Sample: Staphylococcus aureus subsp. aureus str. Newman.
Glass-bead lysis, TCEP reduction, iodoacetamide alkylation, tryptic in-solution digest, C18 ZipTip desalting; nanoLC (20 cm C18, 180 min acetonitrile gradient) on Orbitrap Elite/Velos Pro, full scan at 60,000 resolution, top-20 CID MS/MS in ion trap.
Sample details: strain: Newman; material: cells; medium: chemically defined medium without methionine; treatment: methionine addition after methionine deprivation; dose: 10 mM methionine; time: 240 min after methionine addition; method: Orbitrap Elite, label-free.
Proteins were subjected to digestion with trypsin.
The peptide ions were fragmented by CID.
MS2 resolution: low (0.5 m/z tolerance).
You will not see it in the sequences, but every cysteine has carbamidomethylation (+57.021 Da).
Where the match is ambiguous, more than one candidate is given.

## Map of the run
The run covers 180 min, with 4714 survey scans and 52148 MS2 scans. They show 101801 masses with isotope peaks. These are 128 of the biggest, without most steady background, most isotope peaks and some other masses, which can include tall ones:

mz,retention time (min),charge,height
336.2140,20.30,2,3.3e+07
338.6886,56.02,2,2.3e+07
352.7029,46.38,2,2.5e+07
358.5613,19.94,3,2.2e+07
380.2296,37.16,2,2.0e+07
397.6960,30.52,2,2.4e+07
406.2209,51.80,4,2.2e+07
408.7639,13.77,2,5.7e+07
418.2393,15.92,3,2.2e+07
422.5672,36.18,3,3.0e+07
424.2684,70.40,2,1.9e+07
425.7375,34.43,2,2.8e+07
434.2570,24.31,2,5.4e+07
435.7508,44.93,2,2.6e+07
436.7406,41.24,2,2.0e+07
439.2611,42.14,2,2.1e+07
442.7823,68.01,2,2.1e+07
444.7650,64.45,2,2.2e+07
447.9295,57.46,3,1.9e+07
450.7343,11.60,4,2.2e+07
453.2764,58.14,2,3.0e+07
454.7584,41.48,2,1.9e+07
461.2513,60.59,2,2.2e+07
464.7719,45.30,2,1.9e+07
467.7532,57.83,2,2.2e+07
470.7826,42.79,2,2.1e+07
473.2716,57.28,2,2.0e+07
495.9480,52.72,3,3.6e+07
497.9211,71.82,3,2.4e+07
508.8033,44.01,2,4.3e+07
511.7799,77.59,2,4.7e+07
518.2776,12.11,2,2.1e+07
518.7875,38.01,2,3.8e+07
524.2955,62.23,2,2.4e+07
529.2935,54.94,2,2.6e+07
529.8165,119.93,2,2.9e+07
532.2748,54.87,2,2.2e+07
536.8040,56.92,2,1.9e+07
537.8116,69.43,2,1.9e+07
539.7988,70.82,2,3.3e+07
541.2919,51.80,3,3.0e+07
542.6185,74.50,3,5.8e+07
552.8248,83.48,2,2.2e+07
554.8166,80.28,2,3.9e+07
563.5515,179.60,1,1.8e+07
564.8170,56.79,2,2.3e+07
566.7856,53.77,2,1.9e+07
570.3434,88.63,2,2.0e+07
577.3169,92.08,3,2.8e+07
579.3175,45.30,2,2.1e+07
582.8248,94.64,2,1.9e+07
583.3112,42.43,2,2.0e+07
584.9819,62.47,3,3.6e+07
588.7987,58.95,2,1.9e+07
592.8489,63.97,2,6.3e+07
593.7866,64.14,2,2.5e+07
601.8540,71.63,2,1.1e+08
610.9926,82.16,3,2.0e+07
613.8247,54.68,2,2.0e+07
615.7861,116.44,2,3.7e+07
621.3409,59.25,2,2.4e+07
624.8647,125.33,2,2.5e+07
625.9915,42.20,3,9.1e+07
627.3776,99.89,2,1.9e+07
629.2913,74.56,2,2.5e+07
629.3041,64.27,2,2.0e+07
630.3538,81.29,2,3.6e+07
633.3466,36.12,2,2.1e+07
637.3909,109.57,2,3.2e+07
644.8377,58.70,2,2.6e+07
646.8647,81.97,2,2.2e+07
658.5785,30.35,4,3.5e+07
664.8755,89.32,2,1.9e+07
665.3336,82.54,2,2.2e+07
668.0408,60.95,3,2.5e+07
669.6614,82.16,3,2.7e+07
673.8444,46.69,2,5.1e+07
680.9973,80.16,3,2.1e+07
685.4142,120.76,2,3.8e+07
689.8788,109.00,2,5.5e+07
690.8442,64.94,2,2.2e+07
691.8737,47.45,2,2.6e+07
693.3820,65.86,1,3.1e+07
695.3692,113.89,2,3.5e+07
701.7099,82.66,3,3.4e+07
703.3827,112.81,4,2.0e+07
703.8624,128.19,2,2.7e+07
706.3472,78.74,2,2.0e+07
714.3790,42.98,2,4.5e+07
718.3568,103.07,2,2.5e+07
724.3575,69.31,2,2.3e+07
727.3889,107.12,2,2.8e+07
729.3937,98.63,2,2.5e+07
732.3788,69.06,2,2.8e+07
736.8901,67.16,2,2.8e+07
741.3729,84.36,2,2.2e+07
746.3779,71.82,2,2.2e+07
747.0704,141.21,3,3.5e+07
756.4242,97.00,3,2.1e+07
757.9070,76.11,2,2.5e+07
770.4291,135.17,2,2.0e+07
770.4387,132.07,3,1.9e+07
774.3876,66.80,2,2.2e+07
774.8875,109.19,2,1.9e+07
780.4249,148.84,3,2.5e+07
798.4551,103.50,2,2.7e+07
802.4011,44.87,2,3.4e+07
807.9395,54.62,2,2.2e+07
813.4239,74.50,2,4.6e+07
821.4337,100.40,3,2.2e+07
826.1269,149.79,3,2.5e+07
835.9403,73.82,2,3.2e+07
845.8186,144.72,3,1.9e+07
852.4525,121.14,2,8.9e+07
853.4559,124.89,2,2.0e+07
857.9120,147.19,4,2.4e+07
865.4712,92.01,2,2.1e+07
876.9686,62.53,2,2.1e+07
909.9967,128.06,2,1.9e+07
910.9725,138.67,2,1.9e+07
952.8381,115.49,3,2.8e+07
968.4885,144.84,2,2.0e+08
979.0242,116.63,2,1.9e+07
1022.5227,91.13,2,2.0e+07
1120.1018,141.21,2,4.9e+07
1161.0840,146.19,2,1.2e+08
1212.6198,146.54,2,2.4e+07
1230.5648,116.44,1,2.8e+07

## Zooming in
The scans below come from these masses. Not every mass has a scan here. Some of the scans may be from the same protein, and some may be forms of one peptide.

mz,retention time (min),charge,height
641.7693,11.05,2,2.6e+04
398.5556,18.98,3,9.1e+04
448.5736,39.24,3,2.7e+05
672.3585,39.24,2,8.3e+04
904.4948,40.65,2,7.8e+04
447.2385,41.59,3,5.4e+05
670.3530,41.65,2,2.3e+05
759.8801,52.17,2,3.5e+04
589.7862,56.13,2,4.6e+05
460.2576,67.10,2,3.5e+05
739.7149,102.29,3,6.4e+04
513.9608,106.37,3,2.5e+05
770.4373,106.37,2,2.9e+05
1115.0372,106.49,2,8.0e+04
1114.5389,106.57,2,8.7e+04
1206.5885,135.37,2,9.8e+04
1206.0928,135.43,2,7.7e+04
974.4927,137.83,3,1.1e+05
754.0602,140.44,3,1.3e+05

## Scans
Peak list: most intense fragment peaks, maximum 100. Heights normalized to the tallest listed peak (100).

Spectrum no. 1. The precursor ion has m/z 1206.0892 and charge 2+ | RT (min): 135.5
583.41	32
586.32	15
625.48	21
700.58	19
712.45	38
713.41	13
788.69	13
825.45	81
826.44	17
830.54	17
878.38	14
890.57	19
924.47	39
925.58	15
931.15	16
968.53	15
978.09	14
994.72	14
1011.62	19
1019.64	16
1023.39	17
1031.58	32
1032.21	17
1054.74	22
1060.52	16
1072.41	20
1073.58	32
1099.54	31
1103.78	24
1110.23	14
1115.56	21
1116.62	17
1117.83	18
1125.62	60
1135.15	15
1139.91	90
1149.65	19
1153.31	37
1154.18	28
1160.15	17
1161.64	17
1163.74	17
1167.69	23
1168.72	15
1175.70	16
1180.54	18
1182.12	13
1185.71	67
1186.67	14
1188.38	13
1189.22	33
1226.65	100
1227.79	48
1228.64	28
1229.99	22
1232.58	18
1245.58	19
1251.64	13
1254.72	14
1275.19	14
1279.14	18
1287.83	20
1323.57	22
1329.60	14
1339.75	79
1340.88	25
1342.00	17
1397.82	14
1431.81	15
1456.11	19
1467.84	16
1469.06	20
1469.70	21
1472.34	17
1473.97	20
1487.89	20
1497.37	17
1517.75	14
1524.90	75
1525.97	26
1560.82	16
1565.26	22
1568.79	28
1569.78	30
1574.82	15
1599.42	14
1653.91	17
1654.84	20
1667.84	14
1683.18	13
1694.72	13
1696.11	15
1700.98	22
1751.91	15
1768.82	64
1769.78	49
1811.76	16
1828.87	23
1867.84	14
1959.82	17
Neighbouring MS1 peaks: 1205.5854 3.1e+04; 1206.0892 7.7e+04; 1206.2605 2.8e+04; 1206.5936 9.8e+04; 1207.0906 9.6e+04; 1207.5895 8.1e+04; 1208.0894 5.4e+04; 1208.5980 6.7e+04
Marked peaks:
583.41,y4
712.45,y5
825.45,y6
924.47,y7
1011.62,y8
1125.62,y9
1226.65,y10
1339.75,y11
1467.84,y12
1524.90,y13
1653.91,y14
1768.82,y15
1867.84,y16
1185.71,b11
1487.89,b14
1751.91,y15-NH3
625.48,b6-H2O
1167.69,b11-H2O
1469.70,b14-H2O
1568.79,b15-H2O
713.41,y5 isotope
826.44,y6 isotope
925.58,y7 isotope
1168.72,b11-H2O isotope
1186.67,b11 isotope
1227.79,y10 isotope
1340.88,y11 isotope
1525.97,y13 isotope
1654.84,y14 isotope
1769.78,y15 isotope
Sequence: TLESLVDEGQITNSVLENYMR - firm, 99%

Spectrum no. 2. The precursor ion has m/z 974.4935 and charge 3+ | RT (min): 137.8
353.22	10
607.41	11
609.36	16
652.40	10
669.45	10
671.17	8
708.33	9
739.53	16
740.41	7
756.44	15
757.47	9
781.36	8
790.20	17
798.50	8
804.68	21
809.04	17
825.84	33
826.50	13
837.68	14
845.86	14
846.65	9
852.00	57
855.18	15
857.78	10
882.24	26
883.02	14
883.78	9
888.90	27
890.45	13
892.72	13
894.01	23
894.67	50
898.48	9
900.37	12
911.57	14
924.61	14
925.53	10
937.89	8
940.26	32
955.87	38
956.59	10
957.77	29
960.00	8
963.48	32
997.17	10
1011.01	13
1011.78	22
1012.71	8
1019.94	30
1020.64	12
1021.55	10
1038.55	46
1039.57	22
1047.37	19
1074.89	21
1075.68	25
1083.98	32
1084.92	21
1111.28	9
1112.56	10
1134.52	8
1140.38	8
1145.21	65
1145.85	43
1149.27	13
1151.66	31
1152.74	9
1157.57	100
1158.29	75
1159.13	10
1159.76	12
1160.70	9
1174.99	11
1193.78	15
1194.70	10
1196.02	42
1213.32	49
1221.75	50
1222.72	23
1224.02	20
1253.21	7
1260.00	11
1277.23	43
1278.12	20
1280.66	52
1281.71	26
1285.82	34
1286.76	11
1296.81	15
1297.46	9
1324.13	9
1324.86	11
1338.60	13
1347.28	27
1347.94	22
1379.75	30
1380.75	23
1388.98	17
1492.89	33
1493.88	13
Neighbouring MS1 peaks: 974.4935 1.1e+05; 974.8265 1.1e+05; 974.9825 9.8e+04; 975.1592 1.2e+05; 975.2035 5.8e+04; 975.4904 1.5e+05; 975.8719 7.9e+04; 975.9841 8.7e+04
Marked peaks:
1193.78,y10
739.53,y12++
790.20,y13++
825.84,y14++
882.24,y15++
955.87,y16++
1083.98,y18++
1157.57,y19++
937.89,y23+++
353.22,b3
609.36,b5
756.44,b6
1158.29,b19-H2O++
1194.70,y10 isotope
Sequence: (-17.03)-QIQQQFQQFLATHFPEHQLLAEEK - fair, 80%; something else - speculative, 20%

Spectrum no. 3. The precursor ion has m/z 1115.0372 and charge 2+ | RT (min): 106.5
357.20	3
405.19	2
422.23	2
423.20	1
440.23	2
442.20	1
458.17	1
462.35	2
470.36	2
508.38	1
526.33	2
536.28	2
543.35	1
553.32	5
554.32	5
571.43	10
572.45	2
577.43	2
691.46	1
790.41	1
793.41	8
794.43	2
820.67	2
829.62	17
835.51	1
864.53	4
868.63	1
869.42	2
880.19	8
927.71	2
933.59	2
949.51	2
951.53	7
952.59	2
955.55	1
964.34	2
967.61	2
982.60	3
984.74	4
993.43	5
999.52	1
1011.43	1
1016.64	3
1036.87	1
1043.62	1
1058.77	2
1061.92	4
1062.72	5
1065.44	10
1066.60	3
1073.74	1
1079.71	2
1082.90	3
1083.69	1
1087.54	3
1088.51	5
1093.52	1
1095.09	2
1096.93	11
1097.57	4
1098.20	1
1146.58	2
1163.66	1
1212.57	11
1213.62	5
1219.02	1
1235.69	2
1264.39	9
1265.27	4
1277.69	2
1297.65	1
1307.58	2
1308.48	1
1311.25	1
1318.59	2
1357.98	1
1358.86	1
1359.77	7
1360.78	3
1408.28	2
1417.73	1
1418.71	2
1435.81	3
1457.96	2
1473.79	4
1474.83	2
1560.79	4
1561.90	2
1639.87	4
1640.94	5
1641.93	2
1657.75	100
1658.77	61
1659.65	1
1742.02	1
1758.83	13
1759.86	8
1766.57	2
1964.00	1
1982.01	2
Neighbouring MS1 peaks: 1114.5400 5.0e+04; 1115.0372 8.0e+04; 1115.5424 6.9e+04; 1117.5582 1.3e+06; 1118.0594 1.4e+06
Marked peaks:
577.43,y5
793.41,y7
864.53,y8
951.53,y9
1065.44,y10
1212.57,y11
1359.77,y12
1473.79,y13
1560.79,y14
1657.75,y15
829.62,y15++
1758.83,y16
880.19,y16++
993.43,y18++
357.20,b3
470.36,b4
571.43,b5
869.42,b8
1016.64,b9
1277.69,b11
1435.81,b13
1639.87,y15-H2O
553.32,b5-H2O
1418.71,b13-NH3
572.45,b5 isotope
794.43,y7 isotope
952.59,y9 isotope
1066.60,y10 isotope
1213.62,y11 isotope
1360.78,y12 isotope
1474.83,y13 isotope
1561.90,y14 isotope
1658.77,y15 isotope
1759.86,y16 isotope
Sequence: IENLTPSNFFNSASEDTITK isolated at M+1 - firm, 99%

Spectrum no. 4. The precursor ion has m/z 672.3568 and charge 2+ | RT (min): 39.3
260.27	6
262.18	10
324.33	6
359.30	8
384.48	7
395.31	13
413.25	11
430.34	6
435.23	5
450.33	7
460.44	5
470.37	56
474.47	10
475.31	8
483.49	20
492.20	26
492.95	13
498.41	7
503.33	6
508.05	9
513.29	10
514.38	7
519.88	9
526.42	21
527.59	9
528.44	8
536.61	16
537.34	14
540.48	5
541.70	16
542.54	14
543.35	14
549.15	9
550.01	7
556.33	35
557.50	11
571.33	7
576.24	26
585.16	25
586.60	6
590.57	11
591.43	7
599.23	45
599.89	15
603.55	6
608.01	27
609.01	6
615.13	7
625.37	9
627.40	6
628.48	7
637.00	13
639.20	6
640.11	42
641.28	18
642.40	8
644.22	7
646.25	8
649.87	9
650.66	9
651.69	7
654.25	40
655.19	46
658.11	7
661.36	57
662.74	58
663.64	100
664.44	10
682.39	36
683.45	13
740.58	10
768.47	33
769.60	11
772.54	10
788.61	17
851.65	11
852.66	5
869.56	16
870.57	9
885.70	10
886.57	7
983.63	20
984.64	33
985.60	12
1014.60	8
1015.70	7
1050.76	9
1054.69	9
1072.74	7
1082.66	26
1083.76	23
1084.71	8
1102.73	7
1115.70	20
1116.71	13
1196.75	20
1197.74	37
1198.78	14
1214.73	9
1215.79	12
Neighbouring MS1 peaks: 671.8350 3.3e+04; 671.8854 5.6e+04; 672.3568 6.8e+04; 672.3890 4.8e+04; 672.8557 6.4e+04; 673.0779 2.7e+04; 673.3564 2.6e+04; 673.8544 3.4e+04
Marked peaks:
262.18,y2
475.31,y4
576.24,y5
788.61,y7
1050.76,y9
556.33,b4
768.47,b6
869.56,b7
983.63,b8
1082.66,b9
1197.74,b10
413.25,a3
1054.69,a9
663.64,parent-H2O++
557.50,b4 isotope
769.60,b6 isotope
870.57,b7 isotope
1198.78,b10 isotope
Sequence: HRFDLVTNVDK - firm, 99%

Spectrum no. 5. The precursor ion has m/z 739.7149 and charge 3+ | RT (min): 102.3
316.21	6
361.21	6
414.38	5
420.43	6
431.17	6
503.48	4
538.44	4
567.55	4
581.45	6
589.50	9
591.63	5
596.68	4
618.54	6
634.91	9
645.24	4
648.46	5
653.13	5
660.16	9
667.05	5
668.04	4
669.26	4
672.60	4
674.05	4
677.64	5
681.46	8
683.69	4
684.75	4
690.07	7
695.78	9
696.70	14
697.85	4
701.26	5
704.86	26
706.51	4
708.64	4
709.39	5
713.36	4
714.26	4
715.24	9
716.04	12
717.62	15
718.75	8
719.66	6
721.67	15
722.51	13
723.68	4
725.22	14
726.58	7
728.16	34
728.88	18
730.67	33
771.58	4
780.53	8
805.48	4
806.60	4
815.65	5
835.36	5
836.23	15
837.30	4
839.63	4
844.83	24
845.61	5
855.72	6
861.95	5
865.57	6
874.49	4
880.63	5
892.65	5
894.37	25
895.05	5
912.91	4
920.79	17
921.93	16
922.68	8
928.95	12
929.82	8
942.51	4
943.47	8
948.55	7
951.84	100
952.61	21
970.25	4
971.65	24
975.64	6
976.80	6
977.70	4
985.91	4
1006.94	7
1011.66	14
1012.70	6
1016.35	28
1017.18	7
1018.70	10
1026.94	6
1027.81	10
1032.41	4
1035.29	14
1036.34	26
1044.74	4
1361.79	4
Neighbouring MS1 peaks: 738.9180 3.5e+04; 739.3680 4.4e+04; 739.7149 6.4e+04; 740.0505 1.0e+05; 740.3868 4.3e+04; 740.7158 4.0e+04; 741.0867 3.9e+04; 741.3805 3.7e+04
Marked peaks:
361.21,y3
589.50,y5
839.63,y7
1011.66,y9
660.16,y12++
780.53,y14++
844.83,y15++
894.37,y16++
951.84,y17++
634.91,y17+++
1016.35,y18++
316.21,b2
431.17,b3
928.95,b16++
1036.34,b8 or b18++
1012.70,y9 isotope
Sequence: WEDVQIQHGIGDLHIDLTK - firm, 99%

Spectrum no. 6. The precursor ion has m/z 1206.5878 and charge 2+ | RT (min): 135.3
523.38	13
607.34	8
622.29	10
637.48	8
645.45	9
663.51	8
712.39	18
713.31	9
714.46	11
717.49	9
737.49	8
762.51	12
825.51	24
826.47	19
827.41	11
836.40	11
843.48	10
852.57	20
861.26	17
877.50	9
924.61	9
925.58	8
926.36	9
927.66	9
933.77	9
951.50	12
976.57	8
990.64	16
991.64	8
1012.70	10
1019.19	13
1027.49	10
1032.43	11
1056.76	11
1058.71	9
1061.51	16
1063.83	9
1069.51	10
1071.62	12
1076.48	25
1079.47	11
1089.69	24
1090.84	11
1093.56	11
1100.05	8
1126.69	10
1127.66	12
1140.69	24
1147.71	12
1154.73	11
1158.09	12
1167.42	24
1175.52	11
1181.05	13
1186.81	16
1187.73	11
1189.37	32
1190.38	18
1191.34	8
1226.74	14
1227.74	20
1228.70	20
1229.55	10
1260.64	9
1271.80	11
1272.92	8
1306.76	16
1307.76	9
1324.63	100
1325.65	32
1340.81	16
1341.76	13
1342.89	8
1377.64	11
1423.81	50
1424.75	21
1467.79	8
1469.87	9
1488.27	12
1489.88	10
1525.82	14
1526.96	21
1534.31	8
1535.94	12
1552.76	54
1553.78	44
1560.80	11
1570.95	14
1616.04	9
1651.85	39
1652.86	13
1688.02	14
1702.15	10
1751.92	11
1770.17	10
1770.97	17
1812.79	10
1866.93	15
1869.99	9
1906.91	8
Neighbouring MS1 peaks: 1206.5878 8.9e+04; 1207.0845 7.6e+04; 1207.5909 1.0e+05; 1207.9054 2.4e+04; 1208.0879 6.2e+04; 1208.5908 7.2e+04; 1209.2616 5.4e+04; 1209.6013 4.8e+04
Marked peaks:
1012.70,y8
1126.69,y9
1227.74,y10
1340.81,y11
1525.82,y13
1751.92,y15-H2O
1469.87,b14-H2O
1341.76,y11 isotope
Sequence: TLESLVDEGQITNSVLEN(+0.98)YMR - tentative, 40%; TLESLVDEGQITN(+0.98)SVLENYMR - speculative, 30%; something else - speculative, 30%
These differ only in where the modification sits.

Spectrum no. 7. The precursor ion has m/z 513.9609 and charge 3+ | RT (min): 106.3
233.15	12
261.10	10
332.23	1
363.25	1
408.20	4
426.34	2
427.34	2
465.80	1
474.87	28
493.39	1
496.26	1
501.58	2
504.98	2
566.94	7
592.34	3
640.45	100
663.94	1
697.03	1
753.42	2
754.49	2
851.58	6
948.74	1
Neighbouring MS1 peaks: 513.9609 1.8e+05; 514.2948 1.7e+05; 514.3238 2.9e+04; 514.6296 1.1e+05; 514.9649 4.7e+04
Marked peaks:
754.49,y6
851.58,y7
426.34,y7++
474.87,y8++
566.94,y10++
640.45,y11++
427.34,y11+++
261.10,b2
592.34,b5
233.15,a2
Sequence: FIFLAPPSLEHLR - firm, 99%

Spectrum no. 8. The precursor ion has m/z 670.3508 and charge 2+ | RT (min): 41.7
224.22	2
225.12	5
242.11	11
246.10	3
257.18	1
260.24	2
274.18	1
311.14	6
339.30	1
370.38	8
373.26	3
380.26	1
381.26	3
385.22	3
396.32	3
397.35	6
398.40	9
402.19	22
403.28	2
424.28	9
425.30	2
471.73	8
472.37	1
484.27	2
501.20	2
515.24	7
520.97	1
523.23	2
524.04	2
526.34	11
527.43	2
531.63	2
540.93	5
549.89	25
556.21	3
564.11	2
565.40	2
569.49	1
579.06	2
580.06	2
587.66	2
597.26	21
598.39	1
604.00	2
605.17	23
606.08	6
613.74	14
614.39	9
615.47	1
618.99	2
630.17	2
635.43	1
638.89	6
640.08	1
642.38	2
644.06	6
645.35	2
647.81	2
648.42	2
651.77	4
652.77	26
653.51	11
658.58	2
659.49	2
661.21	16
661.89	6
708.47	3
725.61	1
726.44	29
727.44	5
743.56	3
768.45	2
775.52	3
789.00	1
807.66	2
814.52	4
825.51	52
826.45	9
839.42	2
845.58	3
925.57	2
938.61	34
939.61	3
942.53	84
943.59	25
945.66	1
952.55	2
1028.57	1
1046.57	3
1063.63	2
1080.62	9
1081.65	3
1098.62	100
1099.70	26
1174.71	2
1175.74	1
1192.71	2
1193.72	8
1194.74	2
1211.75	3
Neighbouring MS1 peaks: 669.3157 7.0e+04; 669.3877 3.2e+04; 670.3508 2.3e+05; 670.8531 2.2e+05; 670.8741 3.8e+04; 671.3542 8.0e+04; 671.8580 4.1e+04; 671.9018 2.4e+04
Marked peaks:
260.24,y2
397.35,y3
526.34,y4
726.44,y6
825.51,y7
938.61,y8
1098.62,y9
549.89,y9++
613.74,y10++
242.11,b2
402.19,b3
515.24,b4
614.39,b5
743.56,b6
814.52,b7
1193.72,b10
708.47,y6-H2O
225.12,b2-NH3
385.22,b3-NH3
1080.62,b9 or y9-H2O
661.21,parent-H2O++
403.28,b3 isotope
527.43,y4 isotope
615.47,b5 isotope
727.44,y6 isotope
826.45,y7 isotope
939.61,y8 isotope
1099.70,y9 isotope
1194.74,b10 isotope
Sequence: IQCIVEAEHLK - good, 90%

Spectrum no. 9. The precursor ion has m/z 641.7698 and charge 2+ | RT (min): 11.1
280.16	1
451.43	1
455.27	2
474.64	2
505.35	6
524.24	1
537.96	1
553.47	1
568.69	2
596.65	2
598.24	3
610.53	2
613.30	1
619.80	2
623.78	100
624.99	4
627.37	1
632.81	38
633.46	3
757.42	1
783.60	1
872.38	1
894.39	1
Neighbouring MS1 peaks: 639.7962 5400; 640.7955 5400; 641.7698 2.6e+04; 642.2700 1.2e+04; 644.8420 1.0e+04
Marked peaks: none
Sequence: no confident match

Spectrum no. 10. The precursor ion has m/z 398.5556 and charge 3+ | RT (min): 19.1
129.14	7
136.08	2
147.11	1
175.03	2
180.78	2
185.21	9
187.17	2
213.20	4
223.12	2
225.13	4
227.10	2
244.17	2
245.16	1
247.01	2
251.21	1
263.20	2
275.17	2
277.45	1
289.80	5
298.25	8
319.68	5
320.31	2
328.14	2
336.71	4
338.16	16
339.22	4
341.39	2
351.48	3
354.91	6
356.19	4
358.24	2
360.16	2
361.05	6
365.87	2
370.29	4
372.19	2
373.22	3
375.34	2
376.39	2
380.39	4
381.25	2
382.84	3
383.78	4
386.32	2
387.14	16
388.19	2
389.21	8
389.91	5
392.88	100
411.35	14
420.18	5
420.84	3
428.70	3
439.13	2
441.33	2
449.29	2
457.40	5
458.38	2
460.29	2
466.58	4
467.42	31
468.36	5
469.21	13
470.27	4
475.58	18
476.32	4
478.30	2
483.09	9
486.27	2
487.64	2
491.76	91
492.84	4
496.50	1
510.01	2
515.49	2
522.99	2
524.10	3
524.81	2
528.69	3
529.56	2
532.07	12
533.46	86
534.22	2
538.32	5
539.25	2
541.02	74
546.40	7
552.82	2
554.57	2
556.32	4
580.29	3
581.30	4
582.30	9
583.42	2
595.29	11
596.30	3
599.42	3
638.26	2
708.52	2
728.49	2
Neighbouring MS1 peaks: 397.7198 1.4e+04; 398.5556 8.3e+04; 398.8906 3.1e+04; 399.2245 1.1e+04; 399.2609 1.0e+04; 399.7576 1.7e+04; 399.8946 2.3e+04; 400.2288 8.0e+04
Marked peaks:
275.17,y2
638.26,y5
475.58,y8++
556.32,b5
392.88,parent-H2O+++
Sequence: ENKALFTDKK - fair, 80%; something else - speculative, 20%

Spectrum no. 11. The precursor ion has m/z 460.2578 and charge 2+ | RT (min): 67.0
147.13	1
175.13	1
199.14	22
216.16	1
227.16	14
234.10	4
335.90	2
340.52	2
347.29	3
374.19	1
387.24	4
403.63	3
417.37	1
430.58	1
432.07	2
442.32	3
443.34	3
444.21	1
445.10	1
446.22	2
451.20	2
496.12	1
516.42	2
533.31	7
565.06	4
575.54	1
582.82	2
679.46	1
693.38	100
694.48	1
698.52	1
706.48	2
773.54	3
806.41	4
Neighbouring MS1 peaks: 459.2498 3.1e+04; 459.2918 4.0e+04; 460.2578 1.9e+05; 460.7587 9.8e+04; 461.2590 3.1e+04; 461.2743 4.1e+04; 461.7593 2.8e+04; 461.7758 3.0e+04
Marked peaks:
147.13,y1
533.31,y4
693.38,y5
347.29,y5++
806.41,y6
403.63,y6++
227.16,b2
387.24,b3
773.54,b6
199.14,a2
451.20,parent-H2O++
694.48,y5 isotope
Sequence: LICSWLK - firm, 99%

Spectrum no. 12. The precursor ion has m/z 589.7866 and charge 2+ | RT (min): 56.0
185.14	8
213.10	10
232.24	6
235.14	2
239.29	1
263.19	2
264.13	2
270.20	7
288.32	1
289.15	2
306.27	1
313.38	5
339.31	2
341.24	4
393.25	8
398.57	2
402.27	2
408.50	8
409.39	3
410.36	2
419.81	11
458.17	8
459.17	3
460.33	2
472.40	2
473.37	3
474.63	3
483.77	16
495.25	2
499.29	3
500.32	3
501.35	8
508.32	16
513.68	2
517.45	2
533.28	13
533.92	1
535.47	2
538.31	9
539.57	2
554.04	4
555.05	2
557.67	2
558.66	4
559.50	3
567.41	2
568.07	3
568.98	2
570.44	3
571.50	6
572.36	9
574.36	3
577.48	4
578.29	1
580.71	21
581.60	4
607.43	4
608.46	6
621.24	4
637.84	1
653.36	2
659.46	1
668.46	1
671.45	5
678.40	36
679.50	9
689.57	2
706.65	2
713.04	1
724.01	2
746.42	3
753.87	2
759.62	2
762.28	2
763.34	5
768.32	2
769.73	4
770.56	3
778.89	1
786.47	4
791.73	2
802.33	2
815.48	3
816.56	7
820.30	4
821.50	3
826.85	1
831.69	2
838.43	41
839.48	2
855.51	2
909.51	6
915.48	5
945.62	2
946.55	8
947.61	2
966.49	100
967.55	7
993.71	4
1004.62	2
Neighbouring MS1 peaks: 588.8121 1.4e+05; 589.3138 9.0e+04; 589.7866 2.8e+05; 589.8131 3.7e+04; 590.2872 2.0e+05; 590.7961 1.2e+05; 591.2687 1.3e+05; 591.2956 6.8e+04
Marked peaks:
393.25,y3
508.32,y4
678.40,y6
838.43,y7
419.81,y7++
909.51,y8
966.49,y9
483.77,y9++
533.28,y10++
213.10,b2
270.20,b3
341.24,b4
501.35,b5
671.45,b7
786.47,b8
289.15,y2-NH3
653.36,b7-H2O
185.14,a2
313.38,a4
473.37,a5
580.71,parent-H2O++
679.50,y6 isotope
839.48,y7 isotope
967.55,y9 isotope
Sequence: LVGACGLDSMR - firm, 99%

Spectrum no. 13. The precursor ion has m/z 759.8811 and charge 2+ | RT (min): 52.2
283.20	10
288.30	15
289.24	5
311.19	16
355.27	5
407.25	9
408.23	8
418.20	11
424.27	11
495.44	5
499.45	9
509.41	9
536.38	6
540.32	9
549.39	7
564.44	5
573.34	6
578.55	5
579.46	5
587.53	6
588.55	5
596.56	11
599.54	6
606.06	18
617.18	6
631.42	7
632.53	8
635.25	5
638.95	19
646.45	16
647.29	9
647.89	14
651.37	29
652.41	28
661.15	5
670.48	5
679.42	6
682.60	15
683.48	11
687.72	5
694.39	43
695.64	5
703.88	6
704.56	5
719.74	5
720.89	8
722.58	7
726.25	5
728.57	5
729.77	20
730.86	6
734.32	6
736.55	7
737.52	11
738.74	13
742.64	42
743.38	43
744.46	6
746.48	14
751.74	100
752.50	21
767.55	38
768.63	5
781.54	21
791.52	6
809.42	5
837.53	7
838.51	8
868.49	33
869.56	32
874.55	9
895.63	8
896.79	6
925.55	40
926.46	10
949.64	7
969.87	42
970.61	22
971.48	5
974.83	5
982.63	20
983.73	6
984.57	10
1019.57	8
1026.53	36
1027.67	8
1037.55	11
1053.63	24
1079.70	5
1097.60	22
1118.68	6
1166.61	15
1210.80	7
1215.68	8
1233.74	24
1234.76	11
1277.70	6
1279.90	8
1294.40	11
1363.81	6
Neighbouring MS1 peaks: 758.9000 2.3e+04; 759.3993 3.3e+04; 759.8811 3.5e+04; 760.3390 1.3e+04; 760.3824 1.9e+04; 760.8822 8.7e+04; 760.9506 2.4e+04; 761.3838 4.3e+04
Marked peaks: none
Sequence: unknown

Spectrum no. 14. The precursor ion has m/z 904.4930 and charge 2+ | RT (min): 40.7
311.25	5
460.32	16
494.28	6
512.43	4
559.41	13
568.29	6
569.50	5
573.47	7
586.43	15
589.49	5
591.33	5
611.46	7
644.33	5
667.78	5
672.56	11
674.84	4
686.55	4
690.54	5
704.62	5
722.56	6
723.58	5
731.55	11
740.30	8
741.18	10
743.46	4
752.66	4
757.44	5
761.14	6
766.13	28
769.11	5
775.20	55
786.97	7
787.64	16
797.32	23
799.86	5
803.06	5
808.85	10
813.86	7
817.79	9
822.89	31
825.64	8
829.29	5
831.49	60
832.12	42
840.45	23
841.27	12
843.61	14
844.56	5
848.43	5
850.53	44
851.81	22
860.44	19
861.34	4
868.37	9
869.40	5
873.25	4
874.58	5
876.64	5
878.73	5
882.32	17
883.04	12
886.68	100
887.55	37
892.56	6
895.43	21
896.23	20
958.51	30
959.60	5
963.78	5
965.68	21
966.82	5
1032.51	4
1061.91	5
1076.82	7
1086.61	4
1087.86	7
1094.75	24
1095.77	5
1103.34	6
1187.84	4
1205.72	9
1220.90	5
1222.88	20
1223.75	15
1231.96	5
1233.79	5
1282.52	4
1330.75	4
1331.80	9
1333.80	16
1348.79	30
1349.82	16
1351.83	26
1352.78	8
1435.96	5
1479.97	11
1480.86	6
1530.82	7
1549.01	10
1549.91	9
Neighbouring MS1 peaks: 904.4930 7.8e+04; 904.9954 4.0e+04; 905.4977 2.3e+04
Marked peaks:
460.32,y4
831.49,y7
1348.79,y12
1233.79,b12
1331.80,y12-NH3
1530.82,b15-H2O
775.20,b15++ or b8-H2O
895.43,parent-H2O++
1349.82,y12 isotope
Sequence: DADASLGYAIKKDSIIK - tentative, 60%; INTKTYEDIKNELVK - speculative, 10%; something else - speculative, 30%
The evidence is split between these peptides.

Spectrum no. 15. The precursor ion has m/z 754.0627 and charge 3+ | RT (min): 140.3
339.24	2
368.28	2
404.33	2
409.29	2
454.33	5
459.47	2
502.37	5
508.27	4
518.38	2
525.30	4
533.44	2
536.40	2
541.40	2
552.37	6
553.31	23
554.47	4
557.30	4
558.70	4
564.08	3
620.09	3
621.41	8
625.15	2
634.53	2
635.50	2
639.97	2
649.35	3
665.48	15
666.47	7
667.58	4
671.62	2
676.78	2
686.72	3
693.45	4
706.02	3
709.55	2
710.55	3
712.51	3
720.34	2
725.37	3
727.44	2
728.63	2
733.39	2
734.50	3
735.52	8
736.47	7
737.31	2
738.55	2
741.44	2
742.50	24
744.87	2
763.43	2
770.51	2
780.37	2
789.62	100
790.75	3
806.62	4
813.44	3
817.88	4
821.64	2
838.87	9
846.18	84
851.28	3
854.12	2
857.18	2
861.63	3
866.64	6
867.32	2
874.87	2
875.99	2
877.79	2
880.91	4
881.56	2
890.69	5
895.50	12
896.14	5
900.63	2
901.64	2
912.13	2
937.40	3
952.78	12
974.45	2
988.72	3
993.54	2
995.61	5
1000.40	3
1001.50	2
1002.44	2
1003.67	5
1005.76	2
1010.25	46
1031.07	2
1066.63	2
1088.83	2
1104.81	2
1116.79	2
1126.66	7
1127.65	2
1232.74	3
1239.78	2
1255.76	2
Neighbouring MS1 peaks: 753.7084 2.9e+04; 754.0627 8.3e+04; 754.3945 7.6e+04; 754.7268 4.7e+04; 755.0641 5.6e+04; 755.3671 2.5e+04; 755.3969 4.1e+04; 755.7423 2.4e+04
Marked peaks:
533.44,y4
735.52,y6
866.64,y7
995.61,y8
1126.66,y9
789.62,y13++
846.18,y14++
895.50,y15++
952.78,y16++
1010.25,y17++
552.37,b5-H2O
553.31,b5-NH3
665.48,b6-H2O
554.47,b5-NH3 isotope
1127.65,y9 isotope
Sequence: QIDNVIPQLIMEMTTETKR - firm, 99%

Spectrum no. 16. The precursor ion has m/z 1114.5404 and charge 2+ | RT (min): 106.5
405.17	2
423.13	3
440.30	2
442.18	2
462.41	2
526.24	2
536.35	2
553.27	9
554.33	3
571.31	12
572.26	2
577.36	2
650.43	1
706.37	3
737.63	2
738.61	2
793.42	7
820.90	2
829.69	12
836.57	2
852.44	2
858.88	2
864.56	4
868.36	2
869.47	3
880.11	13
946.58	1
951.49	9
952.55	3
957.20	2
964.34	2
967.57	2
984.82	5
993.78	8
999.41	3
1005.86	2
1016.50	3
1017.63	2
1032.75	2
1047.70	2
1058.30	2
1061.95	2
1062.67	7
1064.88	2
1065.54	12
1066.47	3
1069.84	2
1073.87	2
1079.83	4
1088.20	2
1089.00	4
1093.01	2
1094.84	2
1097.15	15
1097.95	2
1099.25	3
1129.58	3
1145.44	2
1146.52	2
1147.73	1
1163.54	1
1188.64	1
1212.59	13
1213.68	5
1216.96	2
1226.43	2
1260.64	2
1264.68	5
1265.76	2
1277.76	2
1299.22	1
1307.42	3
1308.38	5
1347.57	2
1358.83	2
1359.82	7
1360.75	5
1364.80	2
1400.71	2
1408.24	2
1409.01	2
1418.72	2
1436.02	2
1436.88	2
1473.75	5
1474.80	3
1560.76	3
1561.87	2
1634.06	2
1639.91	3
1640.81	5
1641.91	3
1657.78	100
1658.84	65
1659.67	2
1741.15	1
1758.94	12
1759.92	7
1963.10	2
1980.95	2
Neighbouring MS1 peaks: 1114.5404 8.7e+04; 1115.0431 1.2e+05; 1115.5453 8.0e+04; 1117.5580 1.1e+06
Marked peaks:
462.41,y4
577.36,y5
706.37,y6
793.42,y7
864.56,y8
951.49,y9
1065.54,y10
1212.59,y11
1359.82,y12
1473.75,y13
1560.76,y14
1657.78,y15
829.69,y15++
1758.94,y16
880.11,y16++
993.78,y18++
571.31,b5
869.47,b8
1016.50,b9
1277.76,b11
1364.80,b12
1980.95,b18
1639.91,y15-H2O
1640.81,y15-NH3
553.27,b5-H2O
852.44,b8-NH3
999.41,b9-NH3
572.26,b5 isotope
952.55,y9 isotope
1017.63,b9 isotope
1066.47,y10 isotope
1213.68,y11 isotope
1360.75,y12 isotope
1474.80,y13 isotope
1561.87,y14 isotope
1641.91,y15-NH3 isotope
1658.84,y15 isotope
1759.92,y16 isotope
Sequence: IENLTPSNFFNSASEDTITK - firm, 99%

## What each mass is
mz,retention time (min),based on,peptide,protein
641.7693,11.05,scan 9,unknown,-
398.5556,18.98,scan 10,ENKALFTDKK (uncertain),-
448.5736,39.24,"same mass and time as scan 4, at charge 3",HRFDLVTNVDK,Inositol monophosphatase (A0A6A9GS81)
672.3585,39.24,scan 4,HRFDLVTNVDK,Inositol monophosphatase (A0A6A9GS81)
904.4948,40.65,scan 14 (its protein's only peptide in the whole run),DADASLGYAIKKDSIIK (uncertain),"Penicillin-binding protein (A0AA40JQR0), if the peptide is right (rests on one peptide)"
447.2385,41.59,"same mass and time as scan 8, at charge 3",IQCIVEAEHLK,gmk
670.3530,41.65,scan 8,IQCIVEAEHLK,gmk
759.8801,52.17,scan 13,unknown,-
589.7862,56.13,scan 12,LVGACGLDSMR,Inositol monophosphatase (A0A6A9GS81)
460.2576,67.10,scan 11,LICSWLK,Inositol monophosphatase (A0A6A9GS81)
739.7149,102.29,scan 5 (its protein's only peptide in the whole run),WEDVQIQHGIGDLHIDLTK,Uncharacterized protein (A0A0H3K9F6) (rests on one peptide)
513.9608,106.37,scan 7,FIFLAPPSLEHLR,a variant or close relative of gmk
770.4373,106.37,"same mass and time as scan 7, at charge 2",FIFLAPPSLEHLR,a variant or close relative of gmk
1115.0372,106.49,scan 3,IENLTPSNFFNSASEDTITK isolated at M+1,Cation/H+ exchanger transmembrane domain-containing protein (A0A0H3K7B2)
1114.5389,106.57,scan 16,IENLTPSNFFNSASEDTITK,Cation/H+ exchanger transmembrane domain-containing protein (A0A0H3K7B2)
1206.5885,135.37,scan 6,TLESLVDEGQITNSVLEN(+0.98)YMR (only a guess),"Cation/H+ exchanger transmembrane domain-containing protein (A0A0H3K7B2), if the peptide is right"
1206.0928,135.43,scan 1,TLESLVDEGQITNSVLENYMR,Cation/H+ exchanger transmembrane domain-containing protein (A0A0H3K7B2)
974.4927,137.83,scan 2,(-17.03)-QIQQQFQQFLATHFPEHQLLAEEK (uncertain),"Inositol monophosphatase (A0A6A9GS81), if the peptide is right"
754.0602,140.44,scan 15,QIDNVIPQLIMEMTTETKR,Inositol monophosphatase (A0A6A9GS81)

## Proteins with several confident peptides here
- Scans 1, 3 and 16: 2 peptides of Cation/H+ exchanger transmembrane domain-containing protein (NWMN_0600, A0A0H3K7B2). These scans cover residues 508-528 and 615-634 of its 680 residues. Scan 6 may belong here too.
- Scans 4, 11, 12 and 15: 4 peptides of Inositol monophosphatase (GAY51_05315, A0A6A9GS81). These scans cover residues 12-48 and 181-191 of its 265 residues. Scan 2 may belong here too.
- Scans 7 and 8: 2 peptides of Guanylate kinase (gmk, P65219) or of its close relatives.